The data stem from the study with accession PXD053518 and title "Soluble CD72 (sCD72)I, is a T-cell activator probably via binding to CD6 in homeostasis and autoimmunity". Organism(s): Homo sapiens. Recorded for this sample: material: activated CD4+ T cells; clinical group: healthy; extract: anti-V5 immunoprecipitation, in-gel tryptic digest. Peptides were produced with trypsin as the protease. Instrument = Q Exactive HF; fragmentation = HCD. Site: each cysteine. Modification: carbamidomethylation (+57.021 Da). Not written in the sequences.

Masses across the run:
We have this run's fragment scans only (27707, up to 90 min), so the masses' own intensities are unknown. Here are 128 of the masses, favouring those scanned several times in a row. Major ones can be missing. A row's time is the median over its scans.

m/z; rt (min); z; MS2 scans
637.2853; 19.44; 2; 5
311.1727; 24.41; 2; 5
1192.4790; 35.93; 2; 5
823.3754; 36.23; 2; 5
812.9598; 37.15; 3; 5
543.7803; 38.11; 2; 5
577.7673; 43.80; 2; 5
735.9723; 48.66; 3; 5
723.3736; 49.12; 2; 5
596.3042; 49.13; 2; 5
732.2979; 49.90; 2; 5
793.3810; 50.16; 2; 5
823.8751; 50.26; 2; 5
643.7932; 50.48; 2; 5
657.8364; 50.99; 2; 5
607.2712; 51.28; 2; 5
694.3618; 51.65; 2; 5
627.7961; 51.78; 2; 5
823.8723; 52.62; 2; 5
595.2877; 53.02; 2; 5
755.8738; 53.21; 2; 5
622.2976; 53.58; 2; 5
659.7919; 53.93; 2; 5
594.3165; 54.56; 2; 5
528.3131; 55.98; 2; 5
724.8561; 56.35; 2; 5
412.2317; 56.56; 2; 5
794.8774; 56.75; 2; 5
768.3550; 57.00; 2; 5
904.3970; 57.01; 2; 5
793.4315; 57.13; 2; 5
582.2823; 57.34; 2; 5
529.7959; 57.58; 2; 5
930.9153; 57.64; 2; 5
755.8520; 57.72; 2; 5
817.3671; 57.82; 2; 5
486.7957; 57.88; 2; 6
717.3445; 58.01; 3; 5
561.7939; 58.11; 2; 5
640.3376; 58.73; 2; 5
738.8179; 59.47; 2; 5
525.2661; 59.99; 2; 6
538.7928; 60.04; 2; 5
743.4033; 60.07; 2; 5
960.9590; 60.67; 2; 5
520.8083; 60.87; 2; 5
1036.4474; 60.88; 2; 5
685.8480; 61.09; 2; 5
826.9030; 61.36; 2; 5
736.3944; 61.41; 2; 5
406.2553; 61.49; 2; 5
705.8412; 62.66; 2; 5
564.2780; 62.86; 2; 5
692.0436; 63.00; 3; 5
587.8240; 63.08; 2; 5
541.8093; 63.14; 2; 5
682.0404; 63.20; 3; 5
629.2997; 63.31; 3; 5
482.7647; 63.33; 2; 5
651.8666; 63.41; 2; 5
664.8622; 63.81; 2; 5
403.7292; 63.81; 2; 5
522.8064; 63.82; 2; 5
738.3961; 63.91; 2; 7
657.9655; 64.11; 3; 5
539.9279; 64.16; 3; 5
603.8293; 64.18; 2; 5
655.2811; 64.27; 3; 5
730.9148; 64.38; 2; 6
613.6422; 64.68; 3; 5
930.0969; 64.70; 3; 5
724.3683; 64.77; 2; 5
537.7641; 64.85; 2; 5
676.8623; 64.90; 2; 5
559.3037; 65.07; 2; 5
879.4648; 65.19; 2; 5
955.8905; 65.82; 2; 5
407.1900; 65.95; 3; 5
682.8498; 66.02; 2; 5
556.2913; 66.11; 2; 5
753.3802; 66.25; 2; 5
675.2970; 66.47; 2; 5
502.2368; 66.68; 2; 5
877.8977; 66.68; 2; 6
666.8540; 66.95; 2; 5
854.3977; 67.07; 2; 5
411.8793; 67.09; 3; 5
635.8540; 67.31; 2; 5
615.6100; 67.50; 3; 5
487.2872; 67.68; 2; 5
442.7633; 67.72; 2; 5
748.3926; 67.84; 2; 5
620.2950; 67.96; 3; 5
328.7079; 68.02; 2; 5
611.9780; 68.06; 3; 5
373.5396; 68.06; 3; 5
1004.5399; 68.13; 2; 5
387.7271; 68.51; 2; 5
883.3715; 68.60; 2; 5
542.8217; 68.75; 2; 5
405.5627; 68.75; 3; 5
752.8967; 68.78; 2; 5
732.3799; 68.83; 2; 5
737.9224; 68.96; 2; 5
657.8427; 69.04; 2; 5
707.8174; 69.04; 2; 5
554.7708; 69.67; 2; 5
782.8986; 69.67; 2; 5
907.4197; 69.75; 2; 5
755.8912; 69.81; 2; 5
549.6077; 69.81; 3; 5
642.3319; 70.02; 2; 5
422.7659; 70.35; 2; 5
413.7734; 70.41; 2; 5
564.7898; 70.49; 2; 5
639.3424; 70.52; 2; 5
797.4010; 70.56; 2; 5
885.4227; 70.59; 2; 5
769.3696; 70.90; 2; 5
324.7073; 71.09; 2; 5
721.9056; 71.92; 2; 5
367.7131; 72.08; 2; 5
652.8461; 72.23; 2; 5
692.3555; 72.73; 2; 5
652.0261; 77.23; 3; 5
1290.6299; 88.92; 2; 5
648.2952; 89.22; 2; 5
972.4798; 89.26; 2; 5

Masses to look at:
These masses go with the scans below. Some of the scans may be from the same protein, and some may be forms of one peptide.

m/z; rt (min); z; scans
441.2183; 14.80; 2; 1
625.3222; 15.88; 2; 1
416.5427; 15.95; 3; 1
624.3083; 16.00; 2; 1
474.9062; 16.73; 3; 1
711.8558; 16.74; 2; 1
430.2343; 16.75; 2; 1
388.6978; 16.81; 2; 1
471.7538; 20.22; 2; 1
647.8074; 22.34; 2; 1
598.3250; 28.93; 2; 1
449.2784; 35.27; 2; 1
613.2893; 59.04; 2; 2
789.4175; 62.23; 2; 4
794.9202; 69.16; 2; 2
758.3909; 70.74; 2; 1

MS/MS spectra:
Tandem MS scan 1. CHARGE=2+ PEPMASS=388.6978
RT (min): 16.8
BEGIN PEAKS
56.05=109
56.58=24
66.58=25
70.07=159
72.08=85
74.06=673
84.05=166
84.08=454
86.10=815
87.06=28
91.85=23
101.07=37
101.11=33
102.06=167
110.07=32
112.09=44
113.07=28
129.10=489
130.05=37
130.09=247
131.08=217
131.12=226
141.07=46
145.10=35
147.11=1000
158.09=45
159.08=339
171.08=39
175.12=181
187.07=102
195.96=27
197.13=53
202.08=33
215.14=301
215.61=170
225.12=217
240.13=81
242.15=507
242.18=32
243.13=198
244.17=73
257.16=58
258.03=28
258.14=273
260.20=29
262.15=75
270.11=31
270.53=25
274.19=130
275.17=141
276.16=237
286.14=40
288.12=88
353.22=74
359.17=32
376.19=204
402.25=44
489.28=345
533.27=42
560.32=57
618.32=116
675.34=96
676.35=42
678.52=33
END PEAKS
Peak identities: 74.06: a1 | 84.05: immonium E-H2O | 86.10: immonium L/I | 87.06: immonium N | 102.06: immonium E | 112.09: immonium R-NH3 | 131.08: a2 | 141.07: b2-H2O | 158.09: y1-NH3 | 159.08: b2 | 175.12: y1 | 262.15: y2 | 270.11: b3-H2O | 288.12: b3 | 359.17: y3-NH3 | 376.19: y3 | 489.28: y4 | 618.32: y5 | 675.34: y6
Hits:
#1 TGELNSR (firm, 99%)

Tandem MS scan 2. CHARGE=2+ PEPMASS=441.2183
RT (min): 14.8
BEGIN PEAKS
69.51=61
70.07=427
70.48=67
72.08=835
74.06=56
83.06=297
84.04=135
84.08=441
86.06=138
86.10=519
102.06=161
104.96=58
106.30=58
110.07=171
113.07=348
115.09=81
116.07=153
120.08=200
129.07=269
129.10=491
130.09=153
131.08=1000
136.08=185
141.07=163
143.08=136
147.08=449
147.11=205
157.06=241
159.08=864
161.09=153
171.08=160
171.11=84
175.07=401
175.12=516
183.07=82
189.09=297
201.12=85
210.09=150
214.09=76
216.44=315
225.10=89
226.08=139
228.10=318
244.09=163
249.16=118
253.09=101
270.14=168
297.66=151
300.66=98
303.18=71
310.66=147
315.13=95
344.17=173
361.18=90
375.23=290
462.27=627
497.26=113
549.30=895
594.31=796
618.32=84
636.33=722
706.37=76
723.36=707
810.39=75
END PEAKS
Peak identities: 86.10: immonium L/I | 131.08: a2 | 141.07: b2-H2O | 147.08: internal SS-CO | 157.06: internal SS-H2O | 159.08: b2 | 175.07: internal SS | 175.12: y1 | 201.12: internal SI | 228.10: b3-H2O | 315.13: b4-H2O | 375.23: y3 | 462.27: y4 | 549.30: y5 | 618.32: y6-H2O | 636.33: y6 | 723.36: y7
Hits:
#1 ASSSSSSIR (firm, 99%)

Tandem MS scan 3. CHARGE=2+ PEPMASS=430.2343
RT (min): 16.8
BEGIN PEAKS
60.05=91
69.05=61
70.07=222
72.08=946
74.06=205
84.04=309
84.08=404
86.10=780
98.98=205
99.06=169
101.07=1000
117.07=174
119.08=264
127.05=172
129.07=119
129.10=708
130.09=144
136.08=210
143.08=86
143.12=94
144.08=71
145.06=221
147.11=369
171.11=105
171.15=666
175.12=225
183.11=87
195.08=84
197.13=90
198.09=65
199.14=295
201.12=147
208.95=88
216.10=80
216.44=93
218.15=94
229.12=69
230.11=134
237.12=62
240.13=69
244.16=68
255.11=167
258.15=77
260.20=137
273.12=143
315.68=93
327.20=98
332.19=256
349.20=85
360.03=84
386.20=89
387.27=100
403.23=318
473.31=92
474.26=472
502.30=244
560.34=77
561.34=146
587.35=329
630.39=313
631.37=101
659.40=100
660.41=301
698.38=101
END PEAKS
Peak identities: 60.05: immonium S | 84.04: immonium Q-NH3 | 84.08: immonium K-NH3 | 86.10: immonium L/I | 101.07: immonium Q | 117.07: a2 | 127.05: b2-H2O | 129.10: y1-H2O | 130.09: y1-NH3 | 145.06: b2 | 147.11: y1 | 255.11: b3-H2O | 258.15: y2-NH3 | 273.12: b3 | 332.19: y3 | 386.20: b4 | 403.23: y4 | 474.26: y5 | 587.35: y6 | 698.38: y7-NH3
Hits:
#1 GSQLAAGQK (firm, 99%)

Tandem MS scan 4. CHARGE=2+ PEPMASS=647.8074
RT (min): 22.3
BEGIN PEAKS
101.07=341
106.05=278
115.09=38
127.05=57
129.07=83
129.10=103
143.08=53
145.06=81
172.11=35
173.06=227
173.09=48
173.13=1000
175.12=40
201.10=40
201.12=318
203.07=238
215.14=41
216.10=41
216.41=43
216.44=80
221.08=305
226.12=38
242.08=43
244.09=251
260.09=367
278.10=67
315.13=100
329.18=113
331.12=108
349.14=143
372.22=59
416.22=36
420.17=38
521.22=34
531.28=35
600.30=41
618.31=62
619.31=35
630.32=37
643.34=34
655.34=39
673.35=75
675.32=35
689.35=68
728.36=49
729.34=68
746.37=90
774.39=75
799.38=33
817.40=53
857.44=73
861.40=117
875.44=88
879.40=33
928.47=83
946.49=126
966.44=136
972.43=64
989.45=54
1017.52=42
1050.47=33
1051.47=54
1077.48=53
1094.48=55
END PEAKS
Peak identities: 101.07: immonium Q | 106.05: y1 | 115.09: internal AA-CO | 129.07: internal AG | 143.08: internal AA | 145.06: internal GD-CO | 173.06: internal GD | 173.09: internal TA | 173.13: a2 | 201.12: b2 | 203.07: y2-H2O | 216.10: internal QS | 221.08: y2 | 244.09: internal AGD | 260.09: y3-H2O | 278.10: y3 | 315.13: internal AAGD | 329.18: b3 | 331.12: y4-H2O | 349.14: y4 | 416.22: b4 | 420.17: y5 | 521.22: y6 | 655.34: b6-H2O | 673.35: b6 | 774.39: b7 | 857.44: b8-H2O | 861.40: y9-H2O | 875.44: b8 | 879.40: y9 | 928.47: b9-H2O | 946.49: b9 | 966.44: y10 | 1017.52: b10 | 1077.48: y11-NH3 | 1094.48: y11
Hits:
#1 SLQSKETTAAGDS (firm, 99%)

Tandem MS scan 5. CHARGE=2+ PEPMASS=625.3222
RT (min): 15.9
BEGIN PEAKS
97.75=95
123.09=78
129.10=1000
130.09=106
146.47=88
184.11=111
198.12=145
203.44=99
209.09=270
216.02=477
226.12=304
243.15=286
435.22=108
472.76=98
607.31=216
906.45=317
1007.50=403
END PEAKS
Peak identities: 129.10: y1-H2O | 130.09: y1-NH3 | 226.12: b2-NH3 | 243.15: b2 | 435.22: y4 | 607.31: y6 | 906.45: y9 | 1007.50: y10
Hits:
#1 NKTGEITASSNK (good, 90%)

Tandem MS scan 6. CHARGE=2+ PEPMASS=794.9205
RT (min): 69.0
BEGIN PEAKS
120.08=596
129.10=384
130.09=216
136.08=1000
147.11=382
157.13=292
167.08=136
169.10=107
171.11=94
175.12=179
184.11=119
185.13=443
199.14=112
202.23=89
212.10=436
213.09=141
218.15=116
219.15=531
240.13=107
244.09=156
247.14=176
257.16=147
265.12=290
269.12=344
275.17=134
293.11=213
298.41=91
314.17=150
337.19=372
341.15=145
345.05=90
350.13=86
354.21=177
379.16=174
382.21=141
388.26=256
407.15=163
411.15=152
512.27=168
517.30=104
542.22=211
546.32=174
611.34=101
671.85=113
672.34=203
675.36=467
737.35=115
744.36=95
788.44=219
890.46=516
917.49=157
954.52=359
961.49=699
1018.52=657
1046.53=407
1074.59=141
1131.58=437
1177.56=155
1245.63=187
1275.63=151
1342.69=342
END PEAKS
Peak identities: 120.08: immonium F | 129.10: y1-H2O | 130.09: y1-NH3 | 147.11: y1 | 219.15: a2 | 247.14: b2 | 257.16: y2-H2O | 269.12: internal PNG | 275.17: y2 | 382.21: internal PNGL | 388.26: y3 | 546.32: y5 | 671.85: y13++ | 675.36: y6 | 890.46: y8 | 961.49: y9 | 1131.58: y11 | 1245.63: y12 | 1342.69: y13
Hits:
#1 VFPNGLASQEGTIQK (firm, 99%)

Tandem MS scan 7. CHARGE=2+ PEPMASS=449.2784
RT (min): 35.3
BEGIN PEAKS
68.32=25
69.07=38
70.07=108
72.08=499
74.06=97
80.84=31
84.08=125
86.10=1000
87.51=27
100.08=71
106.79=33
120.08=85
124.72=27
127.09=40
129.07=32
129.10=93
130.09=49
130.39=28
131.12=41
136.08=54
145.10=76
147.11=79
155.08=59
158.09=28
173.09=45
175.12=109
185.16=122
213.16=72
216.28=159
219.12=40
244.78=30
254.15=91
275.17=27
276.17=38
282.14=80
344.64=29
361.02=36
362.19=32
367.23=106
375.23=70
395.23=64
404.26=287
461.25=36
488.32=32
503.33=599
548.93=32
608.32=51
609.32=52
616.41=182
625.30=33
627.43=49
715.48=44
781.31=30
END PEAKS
Peak identities: 72.08: immonium V | 74.06: immonium T | 84.08: immonium K-NH3 | 86.10: immonium L/I | 129.10: y1-H2O | 130.09: y1-NH3 | 147.11: y1 | 155.08: a2 | 185.16: internal VI-CO | 213.16: internal VI | 254.15: a3 | 282.14: b3 | 367.23: a4 | 395.23: b4 | 404.26: y3 | 503.33: y4 | 616.41: y5 | 715.48: y6
Hits:
#1 (-17.03)-QAVIVTRK (firm, 98%)

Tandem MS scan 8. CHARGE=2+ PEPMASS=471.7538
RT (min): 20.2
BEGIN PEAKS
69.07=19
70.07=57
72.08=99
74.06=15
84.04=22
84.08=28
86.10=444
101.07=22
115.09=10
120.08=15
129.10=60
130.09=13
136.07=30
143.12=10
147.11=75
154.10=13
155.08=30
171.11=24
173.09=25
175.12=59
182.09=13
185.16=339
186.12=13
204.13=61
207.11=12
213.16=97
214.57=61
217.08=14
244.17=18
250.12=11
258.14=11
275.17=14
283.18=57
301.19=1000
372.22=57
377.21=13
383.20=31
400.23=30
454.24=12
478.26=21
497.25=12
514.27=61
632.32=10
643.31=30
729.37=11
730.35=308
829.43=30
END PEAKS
Peak identities: 70.07: immonium P | 72.08: immonium V | 84.04: immonium E-H2O | 86.10: immonium L/I | 101.07: immonium Q | 175.12: y1 | 185.16: a2 | 213.16: b2 | 217.08: internal SE | 383.20: y3-NH3 | 400.23: y3 | 497.25: y4-NH3 | 514.27: y4 | 643.31: y5 | 730.35: y6
Hits:
#1 IVSENPQR (firm, 99%)

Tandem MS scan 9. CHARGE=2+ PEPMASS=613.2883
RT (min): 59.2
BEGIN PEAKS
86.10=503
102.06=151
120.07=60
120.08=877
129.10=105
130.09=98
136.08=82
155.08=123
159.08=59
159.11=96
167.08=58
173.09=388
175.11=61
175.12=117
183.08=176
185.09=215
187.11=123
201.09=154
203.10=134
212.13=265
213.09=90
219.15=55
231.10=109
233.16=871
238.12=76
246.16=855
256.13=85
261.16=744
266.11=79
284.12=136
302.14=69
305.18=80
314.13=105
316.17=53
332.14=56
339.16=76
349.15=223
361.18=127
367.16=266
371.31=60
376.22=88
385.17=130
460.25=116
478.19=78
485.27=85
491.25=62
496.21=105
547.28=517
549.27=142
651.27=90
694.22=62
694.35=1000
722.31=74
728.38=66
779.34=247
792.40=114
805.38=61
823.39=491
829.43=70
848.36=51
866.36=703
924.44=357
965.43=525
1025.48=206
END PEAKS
Peak identities: 102.06: a1 | 120.08: immonium F | 159.11: internal SV-CO | 173.09: a2 | 175.12: y1 | 183.08: b2-H2O | 185.09: internal TT-H2O | 187.11: internal SV | 201.09: b2 | 203.10: internal TT | 213.09: internal TE-H2O | 231.10: internal TE | 246.16: y2 | 284.12: b3-H2O | 302.14: b3 | 314.13: internal TTE-H2O | 332.14: internal TTE | 339.16: y6-NH3++ | 361.18: y3 | 385.17: b4-H2O | 460.25: y4 | 547.28: y5 | 694.35: y6 | 805.38: y7-H2O | 823.39: y7 | 924.44: y8 | 1025.48: y9
Hits:
#1 EATTEFSVDAR (firm, 99%)

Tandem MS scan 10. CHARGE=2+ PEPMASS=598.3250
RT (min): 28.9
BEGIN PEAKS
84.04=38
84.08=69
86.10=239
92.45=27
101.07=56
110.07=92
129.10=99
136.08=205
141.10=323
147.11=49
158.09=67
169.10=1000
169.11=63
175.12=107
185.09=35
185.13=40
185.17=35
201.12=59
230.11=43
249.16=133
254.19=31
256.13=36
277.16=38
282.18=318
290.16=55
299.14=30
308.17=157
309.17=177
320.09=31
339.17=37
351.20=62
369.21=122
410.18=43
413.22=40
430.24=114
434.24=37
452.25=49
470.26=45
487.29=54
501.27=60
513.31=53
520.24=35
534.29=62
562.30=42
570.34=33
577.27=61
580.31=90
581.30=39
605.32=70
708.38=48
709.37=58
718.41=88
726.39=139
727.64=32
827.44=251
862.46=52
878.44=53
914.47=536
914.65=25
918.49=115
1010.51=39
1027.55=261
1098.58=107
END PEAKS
Peak identities: 84.04: immonium Q-NH3 | 86.10: immonium L/I | 101.07: immonium Q | 141.10: a2 | 158.09: y1-NH3 | 169.10: b2 | 175.12: y1 | 185.13: internal AL | 201.12: internal LS | 230.11: internal TQ | 254.19: a3 | 256.13: internal PAS | 282.18: b3 | 351.20: b4-H2O | 369.21: b4 | 413.22: y4-NH3 | 430.24: y4 | 452.25: b5-H2O | 470.26: b5 | 501.27: y5 | 580.31: b6-H2O | 708.38: y7-H2O | 709.37: y7-NH3 | 726.39: y7 | 827.44: y8 | 914.47: y9 | 1027.55: y10 | 1098.58: y11
Hits:
#1 PALSTQPAPASR (firm, 99%)

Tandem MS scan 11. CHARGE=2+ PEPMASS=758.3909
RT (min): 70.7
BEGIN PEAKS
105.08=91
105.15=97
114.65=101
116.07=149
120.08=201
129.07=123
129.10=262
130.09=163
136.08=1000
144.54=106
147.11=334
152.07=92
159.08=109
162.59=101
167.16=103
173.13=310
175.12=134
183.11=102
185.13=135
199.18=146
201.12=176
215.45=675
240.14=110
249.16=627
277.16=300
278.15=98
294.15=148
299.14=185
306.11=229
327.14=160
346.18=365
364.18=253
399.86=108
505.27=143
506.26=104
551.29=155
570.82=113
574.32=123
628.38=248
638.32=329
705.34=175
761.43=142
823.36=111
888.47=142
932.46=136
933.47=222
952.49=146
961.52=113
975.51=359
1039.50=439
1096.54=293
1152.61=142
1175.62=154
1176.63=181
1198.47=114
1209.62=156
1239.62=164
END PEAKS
Peak identities: 129.10: y1-H2O | 130.09: y1-NH3 | 136.08: immonium Y | 147.11: y1 | 249.16: a2 | 277.16: b2 | 294.15: y2 | 346.18: b3-H2O | 364.18: b3 | 551.29: y5 | 574.32: y6-CH4SO | 638.32: y6 | 952.49: y9 | 975.51: y10-CH4SO | 1039.50: y10 | 1152.61: y11 | 1175.62: y12-CH4SO | 1176.63: y12-CH4SO M+1 | 1239.62: y12
Hits:
#1 LYSISSQVSSAVM(+15.99)K (firm, 99%)

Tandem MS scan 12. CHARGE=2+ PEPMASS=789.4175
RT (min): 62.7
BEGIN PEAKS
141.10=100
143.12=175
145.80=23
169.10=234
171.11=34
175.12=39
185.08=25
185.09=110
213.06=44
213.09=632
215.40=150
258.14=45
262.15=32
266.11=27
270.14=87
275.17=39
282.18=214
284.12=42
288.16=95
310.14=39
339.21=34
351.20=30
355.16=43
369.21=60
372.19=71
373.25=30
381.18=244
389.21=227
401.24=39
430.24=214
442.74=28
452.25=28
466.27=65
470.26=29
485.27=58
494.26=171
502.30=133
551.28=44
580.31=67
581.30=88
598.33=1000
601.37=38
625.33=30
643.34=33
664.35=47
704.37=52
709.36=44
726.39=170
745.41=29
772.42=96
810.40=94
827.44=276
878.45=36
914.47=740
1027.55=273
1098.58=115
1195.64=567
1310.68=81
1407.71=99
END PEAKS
Relative to scan 10, this peptide measures about 382.18 Da heavier. Recurring here: scan 10's y1, y4, y7, y8, y9, y10 and y11. Moved by the same mass: that scan's b2 to 551.28 (b6 here), b3 to 664.35 (b7 here).
Peak identities: 141.10: internal PA-CO | 143.12: a2 | 169.10: internal PA | 171.11: b2 | 175.12: y1 | 185.09: internal PD-CO | 213.09: internal PD | 262.15: y2 | 282.18: internal PAL | 284.12: internal DPA | 310.14: internal PDP | 369.21: internal PALS | 381.18: internal PDPA | 430.24: y4 | 470.26: internal PALST | 494.26: internal PDPAL | 551.28: b6 | 581.30: y6-NH3 | 598.33: y6 | 664.35: b7 | 704.37: y14++ | 709.36: y7-NH3 | 726.39: y7 | 810.40: y8-NH3 | 827.44: y8 | 914.47: y9 | 1027.55: y10 | 1098.58: y11 | 1195.64: y12 | 1310.68: y13 | 1407.71: y14
Hits:
#1 GLPDPALSTQPAPASR (firm, 99%)

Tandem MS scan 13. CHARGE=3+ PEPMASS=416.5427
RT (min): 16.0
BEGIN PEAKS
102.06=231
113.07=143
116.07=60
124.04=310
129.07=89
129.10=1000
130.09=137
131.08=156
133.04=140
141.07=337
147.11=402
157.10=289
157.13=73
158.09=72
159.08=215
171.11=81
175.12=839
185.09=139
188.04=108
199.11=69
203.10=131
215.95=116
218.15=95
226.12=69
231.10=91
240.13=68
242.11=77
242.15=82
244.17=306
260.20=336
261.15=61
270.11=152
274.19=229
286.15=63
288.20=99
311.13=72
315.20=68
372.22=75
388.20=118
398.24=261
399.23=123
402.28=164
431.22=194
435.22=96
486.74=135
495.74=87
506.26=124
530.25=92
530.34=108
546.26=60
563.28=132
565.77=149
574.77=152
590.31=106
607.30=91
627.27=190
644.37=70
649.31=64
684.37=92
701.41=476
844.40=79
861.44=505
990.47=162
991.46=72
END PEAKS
Peak identities: 102.06: immonium E | 129.10: a2 | 131.08: internal GT-CO | 133.04: immonium C(cam) | 141.07: internal GT-H2O | 157.10: b2 | 158.09: y1-NH3 | 159.08: internal GT | 175.12: y1 | 203.10: internal TE-CO | 231.10: internal TE | 240.13: b3-H2O | 274.19: y2 | 402.28: y3 | 431.22: y7++ | 486.74: y8-H2O++ | 495.74: y8++ | 530.34: y4 | 546.26: y9++ | 565.77: y10-H2O++ | 574.77: y10++ | 644.37: y5 | 684.37: y6-NH3 | 701.41: y6 | 844.40: y7-NH3 | 861.44: y7 | 990.47: y8
Hits:
#1 VGTECGNQKVR (firm, 99%)

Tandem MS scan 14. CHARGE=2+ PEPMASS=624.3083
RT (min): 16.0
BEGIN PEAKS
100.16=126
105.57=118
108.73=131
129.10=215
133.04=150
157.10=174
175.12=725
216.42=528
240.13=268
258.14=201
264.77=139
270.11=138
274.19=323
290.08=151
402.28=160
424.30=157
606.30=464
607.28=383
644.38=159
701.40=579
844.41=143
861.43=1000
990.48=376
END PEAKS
Same neutral mass as scan 13, at another charge and at about the same time. Shared peaks include that scan's b2, y1, y2, y3, y5, y6, y7 and y8.
Peak identities: 129.10: a2 | 133.04: immonium C(cam) | 157.10: b2 | 175.12: y1 | 240.13: b3-H2O | 258.14: b3 | 274.19: y2 | 290.08: internal EC | 402.28: y3 | 644.38: y5 | 701.40: y6 | 844.41: y7-NH3 | 861.43: y7 | 990.48: y8
Hits:
#1 VGTECGNQKVR (firm, 99%)

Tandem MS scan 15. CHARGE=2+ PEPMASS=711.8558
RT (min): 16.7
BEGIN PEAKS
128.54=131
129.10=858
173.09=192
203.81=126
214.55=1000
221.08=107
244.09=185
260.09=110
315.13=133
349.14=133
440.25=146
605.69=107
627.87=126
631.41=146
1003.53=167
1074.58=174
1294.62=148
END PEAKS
Compared with scan 4, this peptide measures about 128.10 Da heavier. Recurring here: that scan's y2 and y4. Moved by the same mass: that scan's b8 to 1003.53 (b9 here), b9 to 1074.58 (b10 here).
Peak identities: 221.08: y2 | 244.09: internal AGD | 260.09: y3-H2O | 315.13: internal AAGD | 349.14: y4 | 440.25: b4-NH3 | 1003.53: b9 | 1074.58: b10 | 1294.62: y13
Hits:
#1 KSLQSKETTAAGDS (good, 90%)

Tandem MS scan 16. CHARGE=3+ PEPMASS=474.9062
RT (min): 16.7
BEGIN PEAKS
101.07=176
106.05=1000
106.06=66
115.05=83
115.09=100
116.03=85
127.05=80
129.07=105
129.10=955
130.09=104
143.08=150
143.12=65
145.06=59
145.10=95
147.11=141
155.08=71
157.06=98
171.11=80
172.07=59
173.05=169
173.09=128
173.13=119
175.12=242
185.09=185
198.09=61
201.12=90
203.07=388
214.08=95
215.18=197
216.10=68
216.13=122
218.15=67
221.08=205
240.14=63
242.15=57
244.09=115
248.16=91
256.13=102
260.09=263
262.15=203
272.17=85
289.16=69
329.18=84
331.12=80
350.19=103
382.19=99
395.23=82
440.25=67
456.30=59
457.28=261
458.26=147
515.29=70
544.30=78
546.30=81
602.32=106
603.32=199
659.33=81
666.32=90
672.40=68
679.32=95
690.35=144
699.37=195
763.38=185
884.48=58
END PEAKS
Against scan 4, the neutral mass is about 128.10 Da heavier. Recurring here: scan 4's y1 and y2. Moved by the same mass: that scan's b3 to 457.28 (b4 here), b4 to 544.30 (b5 here).
Peak identities: 101.07: immonium Q | 106.05: y1 | 203.07: y2-H2O | 216.13: b2 | 221.08: y2 | 244.09: internal AGD | 260.09: y3-H2O | 329.18: internal SLQ | 331.12: y4-H2O | 440.25: b4-NH3 | 457.28: b4 | 544.30: b5 | 659.33: b13++ | 672.40: b6 | 884.48: b8-H2O
Hits:
#1 KSLQSKETTAAGDS (good, 90%)

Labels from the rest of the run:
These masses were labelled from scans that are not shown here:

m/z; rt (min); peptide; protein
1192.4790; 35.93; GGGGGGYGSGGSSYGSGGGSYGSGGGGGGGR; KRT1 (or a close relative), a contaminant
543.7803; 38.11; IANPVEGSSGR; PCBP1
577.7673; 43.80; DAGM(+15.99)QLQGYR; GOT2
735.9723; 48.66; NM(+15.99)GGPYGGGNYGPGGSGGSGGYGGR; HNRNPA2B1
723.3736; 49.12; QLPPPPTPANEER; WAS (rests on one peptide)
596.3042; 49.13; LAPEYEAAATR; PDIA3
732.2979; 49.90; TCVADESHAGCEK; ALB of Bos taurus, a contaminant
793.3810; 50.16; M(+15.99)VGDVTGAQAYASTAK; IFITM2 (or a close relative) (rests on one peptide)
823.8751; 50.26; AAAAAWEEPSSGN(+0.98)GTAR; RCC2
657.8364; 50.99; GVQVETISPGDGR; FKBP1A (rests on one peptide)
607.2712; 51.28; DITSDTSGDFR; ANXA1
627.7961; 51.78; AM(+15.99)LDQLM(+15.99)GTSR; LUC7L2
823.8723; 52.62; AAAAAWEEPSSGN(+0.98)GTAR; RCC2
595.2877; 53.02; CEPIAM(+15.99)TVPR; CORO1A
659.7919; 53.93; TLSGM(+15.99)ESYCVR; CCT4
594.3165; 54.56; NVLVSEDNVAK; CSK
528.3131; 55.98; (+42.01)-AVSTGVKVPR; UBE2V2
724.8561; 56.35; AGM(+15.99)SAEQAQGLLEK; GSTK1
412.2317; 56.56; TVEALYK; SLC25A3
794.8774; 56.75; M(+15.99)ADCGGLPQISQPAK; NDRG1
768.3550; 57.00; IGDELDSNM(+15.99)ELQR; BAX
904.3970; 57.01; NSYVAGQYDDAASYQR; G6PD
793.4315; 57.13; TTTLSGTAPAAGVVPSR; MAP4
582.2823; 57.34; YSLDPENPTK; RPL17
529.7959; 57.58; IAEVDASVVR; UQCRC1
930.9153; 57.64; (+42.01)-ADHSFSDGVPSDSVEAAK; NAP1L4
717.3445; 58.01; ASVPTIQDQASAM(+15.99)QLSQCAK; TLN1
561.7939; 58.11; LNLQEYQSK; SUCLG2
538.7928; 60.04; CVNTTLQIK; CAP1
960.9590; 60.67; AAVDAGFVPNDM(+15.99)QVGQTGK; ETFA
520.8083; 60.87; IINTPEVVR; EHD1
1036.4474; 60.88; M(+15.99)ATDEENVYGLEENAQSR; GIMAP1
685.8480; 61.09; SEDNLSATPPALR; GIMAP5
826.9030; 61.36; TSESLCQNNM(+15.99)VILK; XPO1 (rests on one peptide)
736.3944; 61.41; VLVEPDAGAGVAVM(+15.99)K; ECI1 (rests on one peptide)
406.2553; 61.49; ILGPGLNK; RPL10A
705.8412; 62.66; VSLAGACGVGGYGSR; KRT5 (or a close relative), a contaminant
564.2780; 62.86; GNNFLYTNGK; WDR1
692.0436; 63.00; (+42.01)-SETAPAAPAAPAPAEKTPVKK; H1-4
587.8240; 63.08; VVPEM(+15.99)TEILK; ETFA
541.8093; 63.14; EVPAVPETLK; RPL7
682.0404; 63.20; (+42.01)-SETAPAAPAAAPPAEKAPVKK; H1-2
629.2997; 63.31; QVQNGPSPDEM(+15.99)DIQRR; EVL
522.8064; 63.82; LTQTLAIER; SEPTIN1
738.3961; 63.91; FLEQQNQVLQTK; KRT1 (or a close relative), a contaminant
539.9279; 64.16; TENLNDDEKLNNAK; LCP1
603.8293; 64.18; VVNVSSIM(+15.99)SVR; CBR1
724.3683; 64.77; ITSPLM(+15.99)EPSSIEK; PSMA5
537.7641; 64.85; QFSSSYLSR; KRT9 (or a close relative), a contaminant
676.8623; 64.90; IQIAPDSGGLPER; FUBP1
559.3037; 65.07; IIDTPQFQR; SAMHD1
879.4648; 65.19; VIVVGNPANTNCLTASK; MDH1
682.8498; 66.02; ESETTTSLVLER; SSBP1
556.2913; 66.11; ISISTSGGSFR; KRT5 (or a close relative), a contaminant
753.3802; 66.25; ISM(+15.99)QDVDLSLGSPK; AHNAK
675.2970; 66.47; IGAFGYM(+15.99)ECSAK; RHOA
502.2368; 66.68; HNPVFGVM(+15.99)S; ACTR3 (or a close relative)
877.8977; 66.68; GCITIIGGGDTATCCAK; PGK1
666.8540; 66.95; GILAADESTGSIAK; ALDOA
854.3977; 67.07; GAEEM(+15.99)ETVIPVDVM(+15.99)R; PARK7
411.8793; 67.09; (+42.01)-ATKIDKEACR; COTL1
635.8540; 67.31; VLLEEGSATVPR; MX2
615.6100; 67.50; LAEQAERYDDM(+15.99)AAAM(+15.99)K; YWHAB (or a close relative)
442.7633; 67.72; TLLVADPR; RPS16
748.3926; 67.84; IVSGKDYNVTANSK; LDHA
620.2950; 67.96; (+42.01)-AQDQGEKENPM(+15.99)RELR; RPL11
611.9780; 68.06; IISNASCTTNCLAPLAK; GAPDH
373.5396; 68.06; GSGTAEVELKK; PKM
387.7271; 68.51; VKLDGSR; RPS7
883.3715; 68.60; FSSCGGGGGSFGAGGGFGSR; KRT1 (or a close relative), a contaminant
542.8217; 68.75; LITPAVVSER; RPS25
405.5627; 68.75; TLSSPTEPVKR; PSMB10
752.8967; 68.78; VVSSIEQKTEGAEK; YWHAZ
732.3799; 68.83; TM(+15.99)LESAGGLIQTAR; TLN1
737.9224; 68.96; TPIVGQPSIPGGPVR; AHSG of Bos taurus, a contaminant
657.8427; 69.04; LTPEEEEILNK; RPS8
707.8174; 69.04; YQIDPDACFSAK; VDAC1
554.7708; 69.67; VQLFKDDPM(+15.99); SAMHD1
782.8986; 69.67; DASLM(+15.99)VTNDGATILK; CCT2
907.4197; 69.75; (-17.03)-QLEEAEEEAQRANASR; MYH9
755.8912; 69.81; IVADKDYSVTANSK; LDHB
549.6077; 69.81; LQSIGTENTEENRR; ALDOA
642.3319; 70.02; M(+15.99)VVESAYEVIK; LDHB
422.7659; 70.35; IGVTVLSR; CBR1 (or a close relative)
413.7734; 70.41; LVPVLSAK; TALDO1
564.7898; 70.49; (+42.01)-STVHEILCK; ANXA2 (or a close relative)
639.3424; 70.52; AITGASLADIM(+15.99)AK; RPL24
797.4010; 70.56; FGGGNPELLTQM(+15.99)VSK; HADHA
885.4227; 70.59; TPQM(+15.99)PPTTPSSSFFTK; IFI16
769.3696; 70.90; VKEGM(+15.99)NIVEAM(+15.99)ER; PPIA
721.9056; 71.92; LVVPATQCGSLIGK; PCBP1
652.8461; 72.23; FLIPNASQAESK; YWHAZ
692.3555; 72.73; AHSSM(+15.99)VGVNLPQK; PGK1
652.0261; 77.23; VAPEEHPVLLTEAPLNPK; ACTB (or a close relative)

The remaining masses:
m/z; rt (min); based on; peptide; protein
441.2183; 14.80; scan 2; ASSSSSSIR; IL16
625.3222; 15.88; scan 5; NKTGEITASSNK; NPLOC4
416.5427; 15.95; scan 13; VGTECGNQKVR; FLNA
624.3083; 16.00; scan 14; VGTECGNQKVR; FLNA
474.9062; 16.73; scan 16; KSLQSKETTAAGDS; IL16
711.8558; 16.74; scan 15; KSLQSKETTAAGDS; IL16
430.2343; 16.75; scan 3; GSQLAAGQK; TAP2
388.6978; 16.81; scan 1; TGELNSR; TAP2
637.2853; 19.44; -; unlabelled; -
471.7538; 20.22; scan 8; IVSENPQR; ACSF3
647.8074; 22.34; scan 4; SLQSKETTAAGDS; IL16
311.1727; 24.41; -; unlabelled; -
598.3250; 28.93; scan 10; PALSTQPAPASR; IL16
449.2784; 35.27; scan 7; (-17.03)-QAVIVTRK; IL16
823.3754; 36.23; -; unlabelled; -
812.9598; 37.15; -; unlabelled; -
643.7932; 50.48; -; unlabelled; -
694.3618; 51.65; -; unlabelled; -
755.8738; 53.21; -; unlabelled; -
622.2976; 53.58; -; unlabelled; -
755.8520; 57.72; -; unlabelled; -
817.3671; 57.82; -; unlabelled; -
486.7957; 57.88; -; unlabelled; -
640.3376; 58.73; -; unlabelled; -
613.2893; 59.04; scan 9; EATTEFSVDAR; FLNA
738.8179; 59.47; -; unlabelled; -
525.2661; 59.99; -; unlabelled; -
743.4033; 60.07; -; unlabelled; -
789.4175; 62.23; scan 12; GLPDPALSTQPAPASR; IL16
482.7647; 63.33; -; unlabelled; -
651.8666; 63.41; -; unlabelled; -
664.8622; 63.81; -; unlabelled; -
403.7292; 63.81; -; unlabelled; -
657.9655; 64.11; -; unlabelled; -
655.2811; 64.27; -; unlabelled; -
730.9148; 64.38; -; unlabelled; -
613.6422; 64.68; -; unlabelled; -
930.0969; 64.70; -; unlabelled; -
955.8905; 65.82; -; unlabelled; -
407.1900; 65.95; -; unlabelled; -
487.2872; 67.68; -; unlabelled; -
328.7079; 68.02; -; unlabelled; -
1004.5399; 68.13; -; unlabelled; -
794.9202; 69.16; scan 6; VFPNGLASQEGTIQK; IL16
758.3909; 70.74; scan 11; LYSISSQVSSAVM(+15.99)K; IL16
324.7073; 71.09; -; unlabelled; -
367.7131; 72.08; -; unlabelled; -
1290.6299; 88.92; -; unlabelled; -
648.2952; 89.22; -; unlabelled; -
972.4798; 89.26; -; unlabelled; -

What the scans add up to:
- Scans 1 and 3: 2 peptides of Antigen peptide transporter 2 (TAP2, Q03519). These scans cover residues 246-252 and 604-612 of its 686 residues.
- Scans 2, 4, 6, 7, 10, 11, 12, 15 and 16: 8 peptides of Pro-interleukin-16 (IL16, Q14005). These scans cover residues 808-823, 832-840, 987-1000, 1144-1158, 1190-1197 and 1319-1332 of its 1332 residues.
- Scans 9, 13 and 14: 2 peptides of Filamin-A (FLNA, P21333). These scans cover residues 570-580 and 1273-1283 of its 2647 residues.